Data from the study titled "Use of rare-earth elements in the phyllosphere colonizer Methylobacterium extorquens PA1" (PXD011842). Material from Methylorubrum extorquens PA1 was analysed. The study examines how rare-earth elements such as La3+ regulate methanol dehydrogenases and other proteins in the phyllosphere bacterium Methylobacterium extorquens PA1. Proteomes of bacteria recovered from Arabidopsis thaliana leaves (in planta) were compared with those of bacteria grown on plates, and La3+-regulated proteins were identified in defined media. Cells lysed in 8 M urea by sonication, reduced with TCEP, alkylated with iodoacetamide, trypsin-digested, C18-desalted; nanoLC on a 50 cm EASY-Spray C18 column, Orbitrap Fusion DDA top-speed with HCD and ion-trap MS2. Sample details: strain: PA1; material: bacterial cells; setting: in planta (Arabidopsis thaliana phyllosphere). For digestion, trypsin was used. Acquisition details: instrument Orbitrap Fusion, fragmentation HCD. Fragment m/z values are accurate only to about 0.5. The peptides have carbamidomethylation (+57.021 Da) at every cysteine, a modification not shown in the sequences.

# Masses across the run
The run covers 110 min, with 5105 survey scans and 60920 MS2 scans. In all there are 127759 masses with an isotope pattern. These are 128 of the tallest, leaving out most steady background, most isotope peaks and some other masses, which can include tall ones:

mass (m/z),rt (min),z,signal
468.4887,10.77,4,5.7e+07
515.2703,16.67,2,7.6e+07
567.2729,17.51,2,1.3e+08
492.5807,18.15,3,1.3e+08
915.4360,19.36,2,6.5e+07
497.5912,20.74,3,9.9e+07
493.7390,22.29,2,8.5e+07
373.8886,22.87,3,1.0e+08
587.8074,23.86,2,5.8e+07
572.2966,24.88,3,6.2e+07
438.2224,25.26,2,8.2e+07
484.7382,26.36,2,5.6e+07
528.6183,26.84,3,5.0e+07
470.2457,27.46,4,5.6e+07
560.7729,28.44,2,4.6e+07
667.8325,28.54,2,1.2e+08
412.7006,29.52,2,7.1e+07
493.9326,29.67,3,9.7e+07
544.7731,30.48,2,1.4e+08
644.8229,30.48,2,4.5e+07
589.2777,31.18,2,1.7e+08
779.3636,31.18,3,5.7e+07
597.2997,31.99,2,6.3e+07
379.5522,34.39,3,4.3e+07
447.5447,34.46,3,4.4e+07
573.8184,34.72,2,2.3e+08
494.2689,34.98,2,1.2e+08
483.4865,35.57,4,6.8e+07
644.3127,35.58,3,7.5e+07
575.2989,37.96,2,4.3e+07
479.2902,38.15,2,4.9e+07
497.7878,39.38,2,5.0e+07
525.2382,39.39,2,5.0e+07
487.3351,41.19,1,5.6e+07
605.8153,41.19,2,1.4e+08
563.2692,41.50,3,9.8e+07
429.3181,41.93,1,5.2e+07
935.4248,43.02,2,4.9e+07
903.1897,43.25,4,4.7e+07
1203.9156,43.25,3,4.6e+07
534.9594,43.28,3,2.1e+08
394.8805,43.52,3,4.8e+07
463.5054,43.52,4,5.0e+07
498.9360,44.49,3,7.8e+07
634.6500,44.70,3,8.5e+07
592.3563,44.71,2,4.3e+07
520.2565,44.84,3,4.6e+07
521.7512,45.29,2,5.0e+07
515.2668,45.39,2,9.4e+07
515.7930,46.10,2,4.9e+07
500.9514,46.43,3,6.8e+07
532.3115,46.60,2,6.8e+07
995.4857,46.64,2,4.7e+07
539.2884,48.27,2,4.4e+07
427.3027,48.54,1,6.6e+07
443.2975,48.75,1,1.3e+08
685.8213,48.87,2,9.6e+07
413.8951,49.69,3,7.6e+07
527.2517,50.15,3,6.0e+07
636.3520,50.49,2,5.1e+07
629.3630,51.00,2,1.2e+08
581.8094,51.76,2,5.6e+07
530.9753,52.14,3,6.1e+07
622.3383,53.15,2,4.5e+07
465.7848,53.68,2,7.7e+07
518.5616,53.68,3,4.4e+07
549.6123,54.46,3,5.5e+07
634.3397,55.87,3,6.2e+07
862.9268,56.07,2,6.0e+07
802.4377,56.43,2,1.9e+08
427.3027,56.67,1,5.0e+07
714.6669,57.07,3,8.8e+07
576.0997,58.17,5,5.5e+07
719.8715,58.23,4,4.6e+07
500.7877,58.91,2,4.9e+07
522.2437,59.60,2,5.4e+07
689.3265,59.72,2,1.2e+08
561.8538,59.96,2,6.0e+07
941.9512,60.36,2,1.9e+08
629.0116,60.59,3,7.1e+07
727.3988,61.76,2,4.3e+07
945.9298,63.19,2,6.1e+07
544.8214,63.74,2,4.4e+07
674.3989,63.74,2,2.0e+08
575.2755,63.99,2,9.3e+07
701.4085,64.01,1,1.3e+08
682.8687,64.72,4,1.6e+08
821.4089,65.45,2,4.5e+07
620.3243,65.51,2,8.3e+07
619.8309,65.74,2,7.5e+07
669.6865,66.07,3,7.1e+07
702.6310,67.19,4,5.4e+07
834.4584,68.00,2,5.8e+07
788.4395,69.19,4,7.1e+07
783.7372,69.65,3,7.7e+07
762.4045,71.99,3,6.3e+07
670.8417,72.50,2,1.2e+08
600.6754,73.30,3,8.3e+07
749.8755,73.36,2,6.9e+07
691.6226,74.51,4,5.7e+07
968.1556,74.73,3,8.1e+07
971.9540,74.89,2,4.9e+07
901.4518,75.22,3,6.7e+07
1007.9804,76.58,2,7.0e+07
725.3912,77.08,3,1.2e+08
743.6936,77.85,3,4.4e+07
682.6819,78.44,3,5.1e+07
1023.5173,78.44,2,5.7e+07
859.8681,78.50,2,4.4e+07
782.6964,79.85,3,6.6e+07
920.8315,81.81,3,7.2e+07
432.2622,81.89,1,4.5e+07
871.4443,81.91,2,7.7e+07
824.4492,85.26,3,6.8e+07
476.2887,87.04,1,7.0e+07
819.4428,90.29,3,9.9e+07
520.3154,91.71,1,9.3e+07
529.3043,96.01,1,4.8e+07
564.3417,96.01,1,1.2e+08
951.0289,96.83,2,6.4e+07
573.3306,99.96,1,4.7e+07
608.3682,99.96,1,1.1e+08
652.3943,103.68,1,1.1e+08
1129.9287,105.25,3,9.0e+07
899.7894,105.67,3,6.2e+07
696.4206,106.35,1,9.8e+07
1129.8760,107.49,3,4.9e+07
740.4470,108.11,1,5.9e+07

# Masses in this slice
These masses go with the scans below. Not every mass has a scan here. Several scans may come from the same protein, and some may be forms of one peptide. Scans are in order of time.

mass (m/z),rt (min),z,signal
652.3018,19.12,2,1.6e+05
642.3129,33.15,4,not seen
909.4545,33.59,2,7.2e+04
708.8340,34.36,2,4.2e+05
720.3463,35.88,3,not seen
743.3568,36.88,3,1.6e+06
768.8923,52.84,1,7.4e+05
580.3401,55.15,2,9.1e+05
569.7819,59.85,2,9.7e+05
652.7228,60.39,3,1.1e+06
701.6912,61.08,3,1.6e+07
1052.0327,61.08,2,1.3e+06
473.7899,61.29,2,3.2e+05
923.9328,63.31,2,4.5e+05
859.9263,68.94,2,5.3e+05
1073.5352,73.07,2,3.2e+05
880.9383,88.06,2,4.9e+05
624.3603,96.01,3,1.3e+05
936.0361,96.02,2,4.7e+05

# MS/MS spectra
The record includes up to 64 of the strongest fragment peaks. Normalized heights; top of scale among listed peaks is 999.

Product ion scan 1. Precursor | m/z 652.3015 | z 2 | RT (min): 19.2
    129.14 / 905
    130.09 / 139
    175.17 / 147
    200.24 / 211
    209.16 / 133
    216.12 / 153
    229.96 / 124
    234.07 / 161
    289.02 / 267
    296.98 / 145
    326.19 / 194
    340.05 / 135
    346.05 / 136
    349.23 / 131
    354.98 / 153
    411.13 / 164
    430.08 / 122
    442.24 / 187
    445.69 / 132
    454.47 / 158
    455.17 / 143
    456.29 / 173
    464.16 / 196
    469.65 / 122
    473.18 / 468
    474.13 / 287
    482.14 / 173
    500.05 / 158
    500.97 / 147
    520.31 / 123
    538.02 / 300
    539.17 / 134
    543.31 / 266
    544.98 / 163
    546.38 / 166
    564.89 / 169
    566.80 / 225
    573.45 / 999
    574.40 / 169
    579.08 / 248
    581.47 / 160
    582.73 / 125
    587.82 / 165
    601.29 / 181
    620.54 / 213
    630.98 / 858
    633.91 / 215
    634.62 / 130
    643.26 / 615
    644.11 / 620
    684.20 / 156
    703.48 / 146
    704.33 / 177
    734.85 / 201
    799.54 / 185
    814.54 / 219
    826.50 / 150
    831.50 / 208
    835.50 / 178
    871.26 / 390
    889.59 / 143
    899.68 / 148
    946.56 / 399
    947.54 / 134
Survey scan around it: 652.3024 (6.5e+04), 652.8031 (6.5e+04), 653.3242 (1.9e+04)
Annotation: 573.45 = y10++; 643.26 = precursor-H2O++; 473.18 = y4; 946.56 = y8; 538.02 = y9++; 543.31 = b5; 831.50 = b7; 601.29 = y5; 703.48 = b6; 889.59 = y7; 947.54 = y8 M+1; 229.96 = b2
Ranking:
1. (carb)-DAKGQCKPLDE, probability 0.60
Source protein: Cytochrome c-L (mxaG, A0A2N9AKP1, Methylorubrum extorquens), if the peptide is right

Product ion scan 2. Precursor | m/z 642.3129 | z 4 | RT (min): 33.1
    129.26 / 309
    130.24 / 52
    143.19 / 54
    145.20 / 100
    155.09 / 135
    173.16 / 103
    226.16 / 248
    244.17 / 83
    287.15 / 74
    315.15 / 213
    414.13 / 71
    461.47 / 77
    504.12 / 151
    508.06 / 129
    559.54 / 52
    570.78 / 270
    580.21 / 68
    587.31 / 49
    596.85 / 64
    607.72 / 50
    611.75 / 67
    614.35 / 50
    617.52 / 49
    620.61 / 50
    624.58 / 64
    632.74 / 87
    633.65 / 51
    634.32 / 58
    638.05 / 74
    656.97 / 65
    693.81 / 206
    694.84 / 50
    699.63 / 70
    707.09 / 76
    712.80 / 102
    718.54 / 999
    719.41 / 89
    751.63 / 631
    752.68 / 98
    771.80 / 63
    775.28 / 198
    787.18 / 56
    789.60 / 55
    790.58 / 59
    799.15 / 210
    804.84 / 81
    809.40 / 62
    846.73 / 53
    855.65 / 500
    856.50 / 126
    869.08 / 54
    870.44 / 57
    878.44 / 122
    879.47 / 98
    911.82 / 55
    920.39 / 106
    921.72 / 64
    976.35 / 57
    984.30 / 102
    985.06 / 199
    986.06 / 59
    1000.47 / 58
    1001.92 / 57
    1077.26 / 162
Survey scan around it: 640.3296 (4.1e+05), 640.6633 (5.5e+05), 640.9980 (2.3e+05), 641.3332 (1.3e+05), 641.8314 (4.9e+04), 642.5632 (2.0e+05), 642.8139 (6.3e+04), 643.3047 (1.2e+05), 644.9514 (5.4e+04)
Annotation: 718.54 = y19+++; 751.63 = y6 or y20+++; 855.65 = y15++; 570.78 = y15+++; 226.16 = b3-H2O; 315.15 = b4; 775.28 = y21+++; 1077.26 = y19++; 155.09 = b2-H2O; 508.06 = y4; 920.39 = y16++; 173.16 = b2; 984.30 = y17++; 145.20 = a2; 244.17 = b3; 414.13 = b5
Ranking:
1. ATAAVGQEEPPRHGEDLGKDFGER, probability 0.99
Source protein: Uncharacterized protein (Mchl_0936, B7L263, Methylorubrum extorquens)

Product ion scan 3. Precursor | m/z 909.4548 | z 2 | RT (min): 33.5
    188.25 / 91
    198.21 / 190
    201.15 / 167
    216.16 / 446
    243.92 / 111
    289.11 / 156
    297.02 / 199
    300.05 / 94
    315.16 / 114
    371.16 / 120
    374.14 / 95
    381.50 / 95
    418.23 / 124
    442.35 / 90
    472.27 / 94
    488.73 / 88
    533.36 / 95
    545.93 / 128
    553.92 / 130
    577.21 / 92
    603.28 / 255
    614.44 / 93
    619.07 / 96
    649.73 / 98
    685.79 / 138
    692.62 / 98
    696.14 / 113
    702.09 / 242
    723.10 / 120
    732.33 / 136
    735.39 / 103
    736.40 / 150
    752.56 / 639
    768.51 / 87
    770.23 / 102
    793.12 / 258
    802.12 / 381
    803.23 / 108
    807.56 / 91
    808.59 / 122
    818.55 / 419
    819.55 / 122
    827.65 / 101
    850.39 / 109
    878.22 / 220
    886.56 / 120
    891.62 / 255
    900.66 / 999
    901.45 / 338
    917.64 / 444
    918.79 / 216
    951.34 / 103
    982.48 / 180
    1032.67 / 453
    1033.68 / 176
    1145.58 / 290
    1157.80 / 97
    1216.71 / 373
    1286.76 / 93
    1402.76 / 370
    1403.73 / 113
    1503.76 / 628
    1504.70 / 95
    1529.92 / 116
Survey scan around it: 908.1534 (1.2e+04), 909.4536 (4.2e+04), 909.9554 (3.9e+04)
Annotation: 900.66 = precursor-H2O++; 752.56 = y15++; 1503.76 = y15; 1032.67 = y10; 216.16 = b2; 917.64 = y9; 818.55 = y8; 802.12 = y16++; 1216.71 = y12; 1402.76 = y14; 1145.58 = y11; 603.28 = y6; 702.09 = y14++; 918.79 = y9 M+1; 297.02 = b3-H2O; 198.21 = b2-H2O; 982.48 = b10-H2O; 1033.68 = y10 M+1; 289.11 = y3; 418.23 = y4; 819.55 = y8 M+1; 1529.92 = b15; 315.16 = b3; 1403.73 = y14 M+1; 1504.70 = y15 M+1; 188.25 = a2; 768.51 = b8-H2O
Ranking:
1. NTVTGEALDVSQGKEGGR, probability 0.99
Source protein: Cytochrome c-L (mxaG, A0A2N9AKP1, Methylorubrum extorquens)

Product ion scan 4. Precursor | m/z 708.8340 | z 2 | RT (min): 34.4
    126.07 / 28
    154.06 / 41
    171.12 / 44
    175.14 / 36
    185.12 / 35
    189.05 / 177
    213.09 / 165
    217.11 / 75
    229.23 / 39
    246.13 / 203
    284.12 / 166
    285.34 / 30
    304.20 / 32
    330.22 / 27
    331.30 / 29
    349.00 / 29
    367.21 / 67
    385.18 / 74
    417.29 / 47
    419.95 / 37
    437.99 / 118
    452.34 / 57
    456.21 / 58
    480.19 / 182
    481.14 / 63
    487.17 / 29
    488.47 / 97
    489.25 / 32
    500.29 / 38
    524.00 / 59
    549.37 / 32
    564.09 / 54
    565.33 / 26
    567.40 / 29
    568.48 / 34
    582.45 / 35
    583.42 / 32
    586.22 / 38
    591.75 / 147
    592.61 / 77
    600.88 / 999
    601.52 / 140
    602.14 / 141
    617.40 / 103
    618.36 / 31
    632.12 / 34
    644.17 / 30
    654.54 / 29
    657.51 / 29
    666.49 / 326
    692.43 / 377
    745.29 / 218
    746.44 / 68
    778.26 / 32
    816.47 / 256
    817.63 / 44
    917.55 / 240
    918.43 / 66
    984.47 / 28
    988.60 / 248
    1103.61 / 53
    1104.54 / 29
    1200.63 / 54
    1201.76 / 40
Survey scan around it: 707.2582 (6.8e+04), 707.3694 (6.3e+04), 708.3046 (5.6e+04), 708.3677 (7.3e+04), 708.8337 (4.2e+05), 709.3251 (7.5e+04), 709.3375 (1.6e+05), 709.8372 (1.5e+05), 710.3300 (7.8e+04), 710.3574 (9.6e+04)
Annotation: 600.88 = y11++; 816.47 = y7; 988.60 = y9; 917.55 = y8; 745.29 = y6; 189.05 = a2; 617.40 = y5; 488.47 = y4; 217.11 = b2; 746.44 = y6 M+1; 918.43 = y8 M+1; 1200.63 = y11; 1103.61 = y10; 417.29 = y3; 817.63 = y7 M+1; 1201.76 = y11 M+1; 500.29 = b5; 175.14 = y1; 304.20 = y2; 618.36 = y5 M+1; 1104.54 = y10 M+1
Ranking:
1. SEPDATAQEAIER, probability 0.99
Source protein: Uncharacterized protein (Mchl_0936, B7L263, Methylorubrum extorquens)

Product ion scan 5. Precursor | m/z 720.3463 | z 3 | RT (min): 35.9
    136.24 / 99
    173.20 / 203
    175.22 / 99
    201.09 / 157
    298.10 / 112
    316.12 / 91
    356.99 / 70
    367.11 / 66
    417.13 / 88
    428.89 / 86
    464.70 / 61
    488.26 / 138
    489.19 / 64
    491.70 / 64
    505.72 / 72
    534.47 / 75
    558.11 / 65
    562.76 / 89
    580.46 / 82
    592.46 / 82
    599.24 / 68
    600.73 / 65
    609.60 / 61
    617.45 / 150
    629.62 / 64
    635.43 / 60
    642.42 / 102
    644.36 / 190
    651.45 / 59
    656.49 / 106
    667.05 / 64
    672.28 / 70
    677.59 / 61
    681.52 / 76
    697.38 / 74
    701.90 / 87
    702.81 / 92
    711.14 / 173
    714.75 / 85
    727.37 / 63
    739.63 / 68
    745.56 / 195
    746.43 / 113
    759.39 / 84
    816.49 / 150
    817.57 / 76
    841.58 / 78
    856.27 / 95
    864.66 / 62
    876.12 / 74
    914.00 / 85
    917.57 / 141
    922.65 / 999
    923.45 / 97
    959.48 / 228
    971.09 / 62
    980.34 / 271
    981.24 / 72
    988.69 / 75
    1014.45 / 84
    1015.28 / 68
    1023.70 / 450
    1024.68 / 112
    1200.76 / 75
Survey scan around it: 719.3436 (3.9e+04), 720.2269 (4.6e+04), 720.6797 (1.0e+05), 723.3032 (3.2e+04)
Against scan 4, this peptide measures about 742.36 Da heavier. Recurring here: scan 4's y4, y5, y6, y7, y8, y9, y11 and y11++. Shifted by that mass: that scan's b2 to 959.48 (b9 here).
Annotation: 922.65 = y17++; 1023.70 = y19++; 980.34 = y18++; 959.48 = b9; 173.20 = a2; 745.56 = y6; 201.09 = b2; 816.49 = y7; 617.45 = y5; 917.57 = y8; 488.26 = y4; 746.43 = y6 M+1; 298.10 = b3-H2O; 656.49 = y12-H2O++; 175.22 = y1; 316.12 = b3; 417.13 = y3; 714.75 = precursor-H2O+++; 817.57 = y7 M+1; 988.69 = y9; 1200.76 = y11; 672.28 = b13++; 600.73 = y11++; 727.37 = y6-H2O; 971.09 = y18-H2O++
Ranking:
1. ISDPSSRSEPDATAQEAIER, probability 0.99
Source protein: Uncharacterized protein (Mchl_0936, B7L263, Methylorubrum extorquens)

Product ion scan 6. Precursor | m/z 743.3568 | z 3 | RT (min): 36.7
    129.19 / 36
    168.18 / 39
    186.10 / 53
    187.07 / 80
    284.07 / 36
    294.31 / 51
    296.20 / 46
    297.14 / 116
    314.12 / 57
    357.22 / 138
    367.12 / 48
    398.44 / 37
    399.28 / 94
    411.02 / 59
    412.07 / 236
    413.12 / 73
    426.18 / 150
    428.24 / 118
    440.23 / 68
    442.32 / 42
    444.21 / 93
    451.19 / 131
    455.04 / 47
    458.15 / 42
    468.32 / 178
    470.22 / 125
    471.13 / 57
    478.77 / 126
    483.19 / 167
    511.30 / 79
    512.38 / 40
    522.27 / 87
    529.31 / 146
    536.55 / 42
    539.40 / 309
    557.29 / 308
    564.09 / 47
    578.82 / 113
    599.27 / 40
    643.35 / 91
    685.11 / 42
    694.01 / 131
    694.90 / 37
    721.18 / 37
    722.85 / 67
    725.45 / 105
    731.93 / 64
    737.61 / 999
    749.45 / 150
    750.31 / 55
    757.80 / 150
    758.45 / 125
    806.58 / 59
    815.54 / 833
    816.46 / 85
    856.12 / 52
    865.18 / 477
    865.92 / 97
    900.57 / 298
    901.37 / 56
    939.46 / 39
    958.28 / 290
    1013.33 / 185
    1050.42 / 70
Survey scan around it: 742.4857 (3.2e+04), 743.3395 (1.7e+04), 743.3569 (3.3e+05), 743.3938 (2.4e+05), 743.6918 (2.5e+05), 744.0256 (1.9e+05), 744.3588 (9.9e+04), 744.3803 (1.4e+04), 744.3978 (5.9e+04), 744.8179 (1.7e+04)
Annotation: 737.61 = precursor-H2O+++; 815.54 = y14++; 865.18 = y15++; 900.57 = y16++; 958.28 = y17++; 412.07 = b4-NH3; 483.19 = b5-NH3; 757.80 = y13++; 426.18 = y3-H2O; 694.01 = y12++; 478.77 = y8++; 758.45 = y6; 428.24 = y7++; 297.14 = b3-NH3; 578.82 = y10++; 444.21 = y3; 643.35 = y11++; 413.12 = b4-NH3 M+1; 1050.42 = y19++; 314.12 = b3; 186.10 = b2; 296.20 = b3-H2O; 599.27 = b6; 168.18 = b2-H2O; 939.46 = y8-NH3
Ranking:
1. QGQDAVDQTEAETPAENLRR, probability 0.99
Source protein: Uncharacterized protein (Mchl_0936, B7L263, Methylorubrum extorquens)

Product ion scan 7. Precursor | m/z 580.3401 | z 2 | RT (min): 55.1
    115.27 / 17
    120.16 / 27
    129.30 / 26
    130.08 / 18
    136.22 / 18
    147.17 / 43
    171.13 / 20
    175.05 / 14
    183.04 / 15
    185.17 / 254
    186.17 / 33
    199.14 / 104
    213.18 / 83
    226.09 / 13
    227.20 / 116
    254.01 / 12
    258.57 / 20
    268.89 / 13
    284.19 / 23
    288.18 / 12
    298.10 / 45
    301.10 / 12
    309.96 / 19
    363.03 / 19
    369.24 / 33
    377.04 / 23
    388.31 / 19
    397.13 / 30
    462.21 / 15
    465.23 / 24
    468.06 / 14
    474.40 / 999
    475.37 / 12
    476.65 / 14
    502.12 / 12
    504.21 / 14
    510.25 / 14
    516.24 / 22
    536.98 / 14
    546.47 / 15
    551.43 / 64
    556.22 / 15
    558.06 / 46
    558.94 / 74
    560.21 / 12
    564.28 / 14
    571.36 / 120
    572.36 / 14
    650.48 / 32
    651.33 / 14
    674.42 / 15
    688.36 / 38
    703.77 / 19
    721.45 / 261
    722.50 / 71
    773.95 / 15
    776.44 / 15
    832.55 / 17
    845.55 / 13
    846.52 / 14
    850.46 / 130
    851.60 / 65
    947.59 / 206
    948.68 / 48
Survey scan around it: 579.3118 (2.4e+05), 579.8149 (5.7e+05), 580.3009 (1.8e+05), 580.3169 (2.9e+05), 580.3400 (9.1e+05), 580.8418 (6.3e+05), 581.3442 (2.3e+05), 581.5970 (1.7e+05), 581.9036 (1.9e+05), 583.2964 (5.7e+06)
Annotation: 474.40 = y9++; 721.45 = y7; 185.17 = a2; 947.59 = y9; 850.46 = y8; 571.36 = precursor-H2O++; 213.18 = b2; 722.50 = y7 M+1; 851.60 = y8 M+1; 551.43 = y5; 948.68 = y9 M+1; 147.17 = y1; 650.48 = y6; 129.30 = y1-H2O; 651.33 = y6 M+1
Ranking:
1. IVPEAVYAGIK, probability 0.99
Source protein: Helix-hairpin-helix domain-containing protein (KEC54_14150, A0A1P8QU88, Methylorubrum extorquens)

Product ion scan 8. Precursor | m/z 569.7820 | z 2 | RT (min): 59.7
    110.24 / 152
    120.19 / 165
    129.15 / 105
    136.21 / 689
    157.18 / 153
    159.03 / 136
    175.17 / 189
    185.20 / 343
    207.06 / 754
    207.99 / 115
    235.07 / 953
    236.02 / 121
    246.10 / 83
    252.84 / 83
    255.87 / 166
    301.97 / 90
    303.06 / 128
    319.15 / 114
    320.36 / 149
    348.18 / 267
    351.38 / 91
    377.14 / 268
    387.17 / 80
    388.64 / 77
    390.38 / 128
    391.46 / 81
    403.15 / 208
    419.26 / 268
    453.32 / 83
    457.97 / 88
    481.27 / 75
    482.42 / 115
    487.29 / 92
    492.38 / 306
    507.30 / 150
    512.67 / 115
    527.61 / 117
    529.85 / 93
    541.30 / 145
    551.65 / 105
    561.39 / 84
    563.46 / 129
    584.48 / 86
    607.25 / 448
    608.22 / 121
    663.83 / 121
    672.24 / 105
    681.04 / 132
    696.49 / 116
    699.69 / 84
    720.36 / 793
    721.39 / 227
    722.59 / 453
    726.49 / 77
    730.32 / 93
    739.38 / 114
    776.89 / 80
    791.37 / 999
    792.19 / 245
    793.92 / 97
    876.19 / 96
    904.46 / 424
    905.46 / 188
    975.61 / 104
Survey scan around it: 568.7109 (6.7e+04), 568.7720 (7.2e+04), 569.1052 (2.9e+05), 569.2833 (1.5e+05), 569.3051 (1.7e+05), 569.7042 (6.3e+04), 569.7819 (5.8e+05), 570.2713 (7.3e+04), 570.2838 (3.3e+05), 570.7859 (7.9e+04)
Annotation: 791.37 = y7; 235.07 = b2; 720.36 = y6; 207.06 = a2; 607.25 = y5; 904.46 = y8; 492.38 = y4; 419.26 = b4; 377.14 = y3; 348.18 = b3; 792.19 = y7 M+1; 721.39 = y6 M+1; 175.17 = y1; 905.46 = y8 M+1; 157.18 = y1-H2O; 608.22 = y5 M+1; 975.61 = y9; 387.17 = y7-H2O++
Ranking:
1. YALALDDAMR, probability 0.99
Source protein: Uncharacterized protein (KEC54_23995, A0AAX3WF12, Methylorubrum extorquens)

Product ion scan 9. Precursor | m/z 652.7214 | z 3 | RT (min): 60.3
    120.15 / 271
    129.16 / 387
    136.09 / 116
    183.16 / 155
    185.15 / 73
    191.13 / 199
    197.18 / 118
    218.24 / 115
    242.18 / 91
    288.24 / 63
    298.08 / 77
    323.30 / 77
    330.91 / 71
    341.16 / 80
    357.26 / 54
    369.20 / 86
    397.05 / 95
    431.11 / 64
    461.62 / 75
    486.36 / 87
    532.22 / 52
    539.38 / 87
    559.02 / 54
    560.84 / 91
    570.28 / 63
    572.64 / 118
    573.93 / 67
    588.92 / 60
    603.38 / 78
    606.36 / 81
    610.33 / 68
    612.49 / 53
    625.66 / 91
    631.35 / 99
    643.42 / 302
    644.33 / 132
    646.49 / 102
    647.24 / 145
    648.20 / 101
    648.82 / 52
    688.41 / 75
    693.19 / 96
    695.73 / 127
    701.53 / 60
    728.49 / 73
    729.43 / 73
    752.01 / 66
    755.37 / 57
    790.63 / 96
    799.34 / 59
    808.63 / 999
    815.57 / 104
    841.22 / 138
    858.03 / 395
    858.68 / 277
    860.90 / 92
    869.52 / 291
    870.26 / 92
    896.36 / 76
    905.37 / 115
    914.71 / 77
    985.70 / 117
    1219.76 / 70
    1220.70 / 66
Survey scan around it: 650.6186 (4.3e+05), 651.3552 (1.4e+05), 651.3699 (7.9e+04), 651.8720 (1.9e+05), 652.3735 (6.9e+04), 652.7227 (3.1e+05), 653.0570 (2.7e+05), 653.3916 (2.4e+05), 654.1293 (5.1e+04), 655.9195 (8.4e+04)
Annotation: 808.63 = y15++; 858.03 = y16++; 129.16 = y1-H2O; 695.73 = y13++; 572.64 = y5 or y16+++; 985.70 = y9; 136.09 = imm. Y; 218.24 = y2; 815.57 = y7; 693.19 = b13++; 870.26 = b16++; 242.18 = b2; 486.36 = b9++; 539.38 = a5 or y15+++; 369.20 = b7++; 341.16 = b3; 323.30 = b3-H2O; 914.71 = y17++; 1219.76 = y11; 1220.70 = y11 M+1
Ranking:
1. KIVPEAVYAGIKDQIIAK, probability 0.99
Source protein: Helix-hairpin-helix domain-containing protein (KEC54_14150, A0A1P8QU88, Methylorubrum extorquens)

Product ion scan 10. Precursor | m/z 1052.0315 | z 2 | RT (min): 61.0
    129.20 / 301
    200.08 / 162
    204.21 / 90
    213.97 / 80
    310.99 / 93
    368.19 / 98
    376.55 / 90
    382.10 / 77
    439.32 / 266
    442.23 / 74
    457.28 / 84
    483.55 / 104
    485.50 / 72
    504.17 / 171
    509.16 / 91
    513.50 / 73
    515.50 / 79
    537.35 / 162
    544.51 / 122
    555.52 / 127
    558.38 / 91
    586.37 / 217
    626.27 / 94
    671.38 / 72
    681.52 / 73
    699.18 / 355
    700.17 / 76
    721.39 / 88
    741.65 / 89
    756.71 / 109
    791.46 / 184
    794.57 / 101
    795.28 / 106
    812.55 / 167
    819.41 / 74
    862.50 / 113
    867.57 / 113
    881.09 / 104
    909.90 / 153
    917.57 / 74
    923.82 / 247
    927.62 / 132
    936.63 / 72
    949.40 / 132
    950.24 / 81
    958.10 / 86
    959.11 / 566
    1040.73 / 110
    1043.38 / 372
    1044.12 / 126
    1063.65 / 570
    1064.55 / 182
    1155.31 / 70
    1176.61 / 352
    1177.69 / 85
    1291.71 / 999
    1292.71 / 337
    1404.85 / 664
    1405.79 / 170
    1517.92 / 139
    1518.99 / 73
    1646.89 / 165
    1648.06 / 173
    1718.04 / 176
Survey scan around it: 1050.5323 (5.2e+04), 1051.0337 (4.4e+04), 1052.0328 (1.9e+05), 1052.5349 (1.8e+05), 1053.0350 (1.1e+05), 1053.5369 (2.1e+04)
Annotation: 1291.71 = y12; 1404.85 = y13; 1063.65 = y10; 959.11 = y18++; 1043.38 = precursor-H2O++; 1176.61 = y11; 1292.71 = y12 M+1; 439.32 = b5-H2O; 923.82 = y17++; 586.37 = b6; 791.46 = y7; 1064.55 = y10 M+1; 1718.04 = y16; 1648.06 = y15 M+1; 1405.79 = y13 M+1; 812.55 = b8; 1646.89 = y15; 1517.92 = y14; 927.62 = b9; 862.50 = y8; 1040.73 = b10; 794.57 = b8-H2O; 368.19 = b4-H2O; 558.38 = a6; 1177.69 = y11 M+1; 457.28 = b5; 1518.99 = y14 M+1; 681.52 = b7-H2O; 671.38 = a7
Ranking:
1. ADAKAELIDINSASAEELSR, probability 0.99
Source protein: Helix-hairpin-helix domain-containing protein (KEC54_14150, A0A1P8QU88, Methylorubrum extorquens)

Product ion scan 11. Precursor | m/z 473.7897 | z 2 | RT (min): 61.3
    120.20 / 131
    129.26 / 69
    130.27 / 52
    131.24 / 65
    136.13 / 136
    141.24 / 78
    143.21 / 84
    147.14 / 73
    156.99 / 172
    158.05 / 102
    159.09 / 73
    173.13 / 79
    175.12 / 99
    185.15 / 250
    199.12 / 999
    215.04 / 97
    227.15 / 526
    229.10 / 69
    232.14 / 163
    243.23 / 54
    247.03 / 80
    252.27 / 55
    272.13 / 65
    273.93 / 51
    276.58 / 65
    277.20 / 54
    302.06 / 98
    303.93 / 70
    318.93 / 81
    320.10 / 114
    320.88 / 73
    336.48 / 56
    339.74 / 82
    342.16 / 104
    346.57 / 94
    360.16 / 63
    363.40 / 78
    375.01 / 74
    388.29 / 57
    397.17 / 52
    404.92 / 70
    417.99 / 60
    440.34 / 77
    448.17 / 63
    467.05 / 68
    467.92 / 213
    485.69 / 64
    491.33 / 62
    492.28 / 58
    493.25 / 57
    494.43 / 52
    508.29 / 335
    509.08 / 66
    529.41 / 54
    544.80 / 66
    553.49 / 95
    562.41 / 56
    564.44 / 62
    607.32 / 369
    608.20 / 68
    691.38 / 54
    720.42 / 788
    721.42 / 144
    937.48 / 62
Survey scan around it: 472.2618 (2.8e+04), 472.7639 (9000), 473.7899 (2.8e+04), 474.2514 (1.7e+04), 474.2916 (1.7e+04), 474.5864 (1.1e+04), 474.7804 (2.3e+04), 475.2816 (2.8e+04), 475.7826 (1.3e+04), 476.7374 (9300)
Annotation: 199.12 = a2; 720.42 = y6; 227.15 = b2; 607.32 = y5; 508.29 = y4; 232.14 = y2; 721.42 = y6 M+1; 120.20 = imm. F; 175.12 = y1; 215.04 = y2-NH3; 608.20 = y5 M+1; 491.33 = y4-NH3
Ranking:
1. IIIVFEGR, probability 0.99
Source protein: ADP/GDP-polyphosphate phosphotransferase (ppk2, A0AAX3WL03, Methylorubrum extorquens)

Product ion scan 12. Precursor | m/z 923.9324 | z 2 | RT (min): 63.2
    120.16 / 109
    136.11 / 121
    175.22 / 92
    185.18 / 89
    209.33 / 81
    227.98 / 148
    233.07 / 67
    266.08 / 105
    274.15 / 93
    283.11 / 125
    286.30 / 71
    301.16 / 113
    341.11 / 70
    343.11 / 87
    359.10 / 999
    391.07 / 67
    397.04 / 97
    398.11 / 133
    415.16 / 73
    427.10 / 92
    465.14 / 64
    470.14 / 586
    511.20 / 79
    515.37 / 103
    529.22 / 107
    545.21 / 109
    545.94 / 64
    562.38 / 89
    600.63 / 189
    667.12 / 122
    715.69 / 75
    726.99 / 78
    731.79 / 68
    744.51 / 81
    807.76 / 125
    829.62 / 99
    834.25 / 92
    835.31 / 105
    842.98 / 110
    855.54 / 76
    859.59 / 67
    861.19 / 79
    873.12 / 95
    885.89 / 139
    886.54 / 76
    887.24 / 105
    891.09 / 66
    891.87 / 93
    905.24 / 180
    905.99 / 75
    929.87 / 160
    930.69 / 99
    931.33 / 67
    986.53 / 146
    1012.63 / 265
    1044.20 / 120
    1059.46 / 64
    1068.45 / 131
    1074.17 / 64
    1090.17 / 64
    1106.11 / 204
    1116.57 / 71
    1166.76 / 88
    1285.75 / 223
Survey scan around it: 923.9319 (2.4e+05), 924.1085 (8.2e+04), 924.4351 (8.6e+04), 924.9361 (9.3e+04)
Annotation: 359.10 = y3; 1012.63 = y10; 1285.75 = y13; 905.24 = b9-NH3; 398.11 = b4-NH3; 283.11 = b3-NH3; 545.21 = b5-NH3; 120.16 = imm. F; 529.22 = y5; 835.31 = b8; 829.62 = y16-H2O++; 397.04 = b4-H2O; 175.22 = y1; 562.38 = b5; 511.20 = y5-H2O; 415.16 = b4; 341.11 = y3-H2O
Ranking:
1. NGQDFGTDSPLDAGIPSR, probability 0.90
Source protein: Uncharacterized protein (Mchl_0936, B7L263, Methylorubrum extorquens)

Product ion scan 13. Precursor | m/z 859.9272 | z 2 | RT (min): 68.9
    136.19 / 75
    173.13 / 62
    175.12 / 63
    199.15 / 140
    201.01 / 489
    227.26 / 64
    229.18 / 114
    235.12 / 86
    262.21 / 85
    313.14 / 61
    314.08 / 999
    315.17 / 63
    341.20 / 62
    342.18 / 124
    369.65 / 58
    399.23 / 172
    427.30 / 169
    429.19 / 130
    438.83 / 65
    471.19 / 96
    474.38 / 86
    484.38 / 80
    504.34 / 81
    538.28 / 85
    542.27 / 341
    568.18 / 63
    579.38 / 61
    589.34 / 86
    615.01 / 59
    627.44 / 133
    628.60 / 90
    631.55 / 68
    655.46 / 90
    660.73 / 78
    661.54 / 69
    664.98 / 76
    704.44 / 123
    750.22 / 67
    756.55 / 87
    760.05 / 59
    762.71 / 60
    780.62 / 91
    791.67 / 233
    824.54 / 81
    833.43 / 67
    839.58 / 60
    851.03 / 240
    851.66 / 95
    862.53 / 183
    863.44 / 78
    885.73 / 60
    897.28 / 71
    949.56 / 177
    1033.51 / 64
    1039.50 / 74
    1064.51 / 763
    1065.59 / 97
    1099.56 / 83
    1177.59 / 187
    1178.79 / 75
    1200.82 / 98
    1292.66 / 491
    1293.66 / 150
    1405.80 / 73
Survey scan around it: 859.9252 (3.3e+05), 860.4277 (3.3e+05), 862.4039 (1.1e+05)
Annotation: 314.08 = b3; 1064.51 = y10; 1292.66 = y12; 201.01 = b2; 542.27 = b5; 851.03 = precursor-H2O++; 791.67 = y7; 1177.59 = y11; 862.53 = y8; 949.56 = y9; 399.23 = a4; 427.30 = b4; 1293.66 = y12 M+1; 627.44 = a6; 704.44 = y6; 1065.59 = y10 M+1; 655.46 = b6; 589.34 = y11++; 262.21 = y2; 504.34 = y4; 824.54 = y15++; 863.44 = y8 M+1; 1405.80 = y13; 175.12 = y1; 173.13 = a2; 839.58 = b8-H2O; 760.05 = y14++
Ranking:
1. AELIDIN(deam)SASAEELSR, probability 0.99
Source protein: Helix-hairpin-helix domain-containing protein (KEC54_14150, A0A1P8QU88, Methylorubrum extorquens)

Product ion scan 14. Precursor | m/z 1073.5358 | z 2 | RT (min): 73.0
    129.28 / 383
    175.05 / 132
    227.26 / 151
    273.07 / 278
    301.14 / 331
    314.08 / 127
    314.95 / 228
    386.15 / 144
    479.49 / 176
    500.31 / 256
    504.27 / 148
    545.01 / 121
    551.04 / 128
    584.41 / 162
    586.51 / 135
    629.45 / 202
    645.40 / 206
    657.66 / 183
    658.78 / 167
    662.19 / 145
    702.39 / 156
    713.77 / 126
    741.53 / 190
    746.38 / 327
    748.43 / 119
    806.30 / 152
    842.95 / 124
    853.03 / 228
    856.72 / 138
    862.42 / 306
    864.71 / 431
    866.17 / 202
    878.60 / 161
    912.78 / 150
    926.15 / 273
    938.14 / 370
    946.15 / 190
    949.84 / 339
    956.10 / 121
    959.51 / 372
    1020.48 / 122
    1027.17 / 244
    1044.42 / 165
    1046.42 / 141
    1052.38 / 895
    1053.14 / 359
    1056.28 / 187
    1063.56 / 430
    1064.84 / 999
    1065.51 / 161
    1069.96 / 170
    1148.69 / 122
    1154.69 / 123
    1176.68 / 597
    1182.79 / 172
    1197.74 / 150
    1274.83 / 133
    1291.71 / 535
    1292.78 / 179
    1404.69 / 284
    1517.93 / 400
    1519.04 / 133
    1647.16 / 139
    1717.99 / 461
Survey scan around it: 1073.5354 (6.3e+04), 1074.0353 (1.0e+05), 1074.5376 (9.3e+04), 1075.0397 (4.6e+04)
Compared with scan 10, the neutral mass is about 43.01 Da heavier. The peaks in common include that scan's y8, y10, y11, y12, y13, y14 and y16. Moved by the same mass: that scan's b5 to 500.31, b6 to 629.45.
Annotation: 1064.84 = precursor-H2O++; 1176.68 = y11; 1291.71 = y12; 1717.99 = y16; 1063.56 = y10; 1517.93 = y14; 301.14 = b3; 862.42 = y8; 1404.69 = y13; 273.07 = a3; 500.31 = b5; 629.45 = b6; 1292.78 = y12 M+1; 1197.74 = b11; 504.27 = y4; 1519.04 = y14 M+1; 175.05 = y1
Ranking:
1. (carb)-ADAKAELIDINSASAEELSR, probability 0.80
Source protein: Helix-hairpin-helix domain-containing protein (KEC54_14150, A0A1P8QU88, Methylorubrum extorquens), if the peptide is right

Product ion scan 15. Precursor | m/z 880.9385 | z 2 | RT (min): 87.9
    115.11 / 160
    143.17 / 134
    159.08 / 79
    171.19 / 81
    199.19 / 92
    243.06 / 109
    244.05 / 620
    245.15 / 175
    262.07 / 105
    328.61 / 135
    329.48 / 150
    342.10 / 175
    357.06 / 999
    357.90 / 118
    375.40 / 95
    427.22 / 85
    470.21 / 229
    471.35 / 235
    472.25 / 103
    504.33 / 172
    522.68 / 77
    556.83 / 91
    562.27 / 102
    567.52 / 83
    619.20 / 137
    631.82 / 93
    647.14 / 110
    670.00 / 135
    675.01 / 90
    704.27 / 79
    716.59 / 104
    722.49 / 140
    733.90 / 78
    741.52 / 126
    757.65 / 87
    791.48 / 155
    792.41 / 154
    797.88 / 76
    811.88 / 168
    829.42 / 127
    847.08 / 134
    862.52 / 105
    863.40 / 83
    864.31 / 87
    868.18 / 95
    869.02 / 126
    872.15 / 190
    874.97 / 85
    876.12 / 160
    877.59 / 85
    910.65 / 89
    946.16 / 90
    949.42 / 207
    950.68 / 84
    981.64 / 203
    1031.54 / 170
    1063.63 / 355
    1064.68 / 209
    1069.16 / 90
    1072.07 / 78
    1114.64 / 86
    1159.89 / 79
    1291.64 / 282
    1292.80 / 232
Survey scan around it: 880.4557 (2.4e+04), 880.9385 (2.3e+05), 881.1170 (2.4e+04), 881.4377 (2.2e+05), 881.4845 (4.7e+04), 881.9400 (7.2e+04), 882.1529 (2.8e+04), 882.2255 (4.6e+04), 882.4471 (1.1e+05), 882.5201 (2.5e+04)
Relative to scan 13, this peptide measures about 42.02 Da heavier. The peaks in common include that scan's y2, y4, y6, y7, y8 and y9.
Annotation: 357.06 = b3; 244.05 = b2; 1063.63 = y10; 1291.64 = y12; 1292.80 = y12 M+1; 470.21 = b4; 1064.68 = y10 M+1; 949.42 = y9; 872.15 = precursor-H2O++; 504.33 = y4; 115.11 = b1; 791.48 = y7; 357.90 = b3 M+1; 262.07 = y2; 862.52 = y8; 375.40 = y3; 704.27 = y6
Ranking:
1. (carb)-AELIDINSASAEELSR, probability 0.90
Source protein: Helix-hairpin-helix domain-containing protein (KEC54_14150, A0A1P8QU88, Methylorubrum extorquens)

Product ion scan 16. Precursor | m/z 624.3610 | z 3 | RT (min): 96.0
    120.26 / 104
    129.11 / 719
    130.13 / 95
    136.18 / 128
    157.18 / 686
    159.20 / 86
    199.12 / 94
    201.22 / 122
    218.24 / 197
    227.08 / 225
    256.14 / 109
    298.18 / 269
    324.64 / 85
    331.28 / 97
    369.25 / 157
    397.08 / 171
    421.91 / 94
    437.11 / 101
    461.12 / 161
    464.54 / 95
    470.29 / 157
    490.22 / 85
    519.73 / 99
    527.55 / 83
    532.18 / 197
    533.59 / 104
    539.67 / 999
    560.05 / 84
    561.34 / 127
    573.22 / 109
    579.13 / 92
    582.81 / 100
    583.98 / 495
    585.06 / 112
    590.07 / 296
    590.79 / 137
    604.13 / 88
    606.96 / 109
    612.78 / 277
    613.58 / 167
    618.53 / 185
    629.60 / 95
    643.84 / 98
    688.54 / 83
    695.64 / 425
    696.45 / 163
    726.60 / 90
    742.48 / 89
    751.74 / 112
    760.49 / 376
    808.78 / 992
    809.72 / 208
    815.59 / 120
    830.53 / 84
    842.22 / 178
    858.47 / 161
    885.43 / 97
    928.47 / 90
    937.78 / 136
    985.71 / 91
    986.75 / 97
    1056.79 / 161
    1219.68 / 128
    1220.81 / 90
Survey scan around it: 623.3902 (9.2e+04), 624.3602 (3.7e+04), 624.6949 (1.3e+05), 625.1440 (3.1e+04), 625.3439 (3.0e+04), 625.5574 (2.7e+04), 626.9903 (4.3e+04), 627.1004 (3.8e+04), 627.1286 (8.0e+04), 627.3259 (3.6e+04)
Relative to scan 9, this peptide measures about 85.08 Da lighter. The peaks in common include scan 9's y2, y9, y11, y13++ and y15++. Shifted by that mass: that scan's b2 to 157.18 (b1 here), b3 to 256.14 (b2 here).
Annotation: 539.67 = y15+++; 808.78 = y15++; 129.11 = a1 or y1-H2O; 157.18 = b1; 583.98 = b11-H2O++; 695.64 = y13++; 218.24 = y2; 618.53 = precursor-H2O+++; 1056.79 = y10 or b10; 136.18 = imm. Y; 1219.68 = y11; 201.22 = y2-NH3; 815.59 = y7 or b7; 256.14 = b2; 331.28 = y3; 985.71 = y9; 1220.81 = y11 M+1
Ranking:
1. (carb)-IVPEAVYAGIKDQIIAK, probability 0.90
Source protein: Helix-hairpin-helix domain-containing protein (KEC54_14150, A0A1P8QU88, Methylorubrum extorquens)

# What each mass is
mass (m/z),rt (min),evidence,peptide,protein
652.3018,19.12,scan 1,(carb)-DAKGQCKPLDE (uncertain),"mxaG, if the peptide is right"
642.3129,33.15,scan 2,ATAAVGQEEPPRHGEDLGKDFGER,Uncharacterized protein (B7L263)
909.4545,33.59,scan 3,NTVTGEALDVSQGKEGGR,mxaG
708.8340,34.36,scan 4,SEPDATAQEAIER,Uncharacterized protein (B7L263)
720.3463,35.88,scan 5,ISDPSSRSEPDATAQEAIER,Uncharacterized protein (B7L263)
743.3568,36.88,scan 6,QGQDAVDQTEAETPAENLRR,Uncharacterized protein (B7L263)
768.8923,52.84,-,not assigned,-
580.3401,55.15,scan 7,IVPEAVYAGIK,Helix-hairpin-helix domain-containing protein (A0A1P8QU88)
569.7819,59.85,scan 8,YALALDDAMR,Uncharacterized protein (A0AAX3WF12)
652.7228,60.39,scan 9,KIVPEAVYAGIKDQIIAK,Helix-hairpin-helix domain-containing protein (A0A1P8QU88)
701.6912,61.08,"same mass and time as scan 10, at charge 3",ADAKAELIDINSASAEELSR,Helix-hairpin-helix domain-containing protein (A0A1P8QU88)
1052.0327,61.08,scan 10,ADAKAELIDINSASAEELSR,Helix-hairpin-helix domain-containing protein (A0A1P8QU88)
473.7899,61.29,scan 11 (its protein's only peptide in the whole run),IIIVFEGR,ppk2 (rests on one peptide)
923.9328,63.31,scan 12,NGQDFGTDSPLDAGIPSR,Uncharacterized protein (B7L263)
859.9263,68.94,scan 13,AELIDIN(deam)SASAEELSR,Helix-hairpin-helix domain-containing protein (A0A1P8QU88)
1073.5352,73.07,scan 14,(carb)-ADAKAELIDINSASAEELSR (uncertain),"Helix-hairpin-helix domain-containing protein (A0A1P8QU88), if the peptide is right"
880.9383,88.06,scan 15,(carb)-AELIDINSASAEELSR,Helix-hairpin-helix domain-containing protein (A0A1P8QU88)
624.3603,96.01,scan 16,(carb)-IVPEAVYAGIKDQIIAK,Helix-hairpin-helix domain-containing protein (A0A1P8QU88)
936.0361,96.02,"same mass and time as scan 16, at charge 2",(carb)-IVPEAVYAGIKDQIIAK,Helix-hairpin-helix domain-containing protein (A0A1P8QU88)

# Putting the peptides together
- Scans 2, 4, 5, 6 and 12: 5 peptides of Uncharacterized protein (Mchl_0936, B7L263, Methylorubrum extorquens). These scans cover residues 21-38 and 63-126 of its 134 residues.
- Scans 7, 9, 10, 13, 15 and 16: 5 peptides of Helix-hairpin-helix domain-containing protein (KEC54_14150, A0A1P8QU88, Methylorubrum extorquens). These scans cover residues 55-74 and 102-119 of its 121 residues. Scan 14 may belong here too.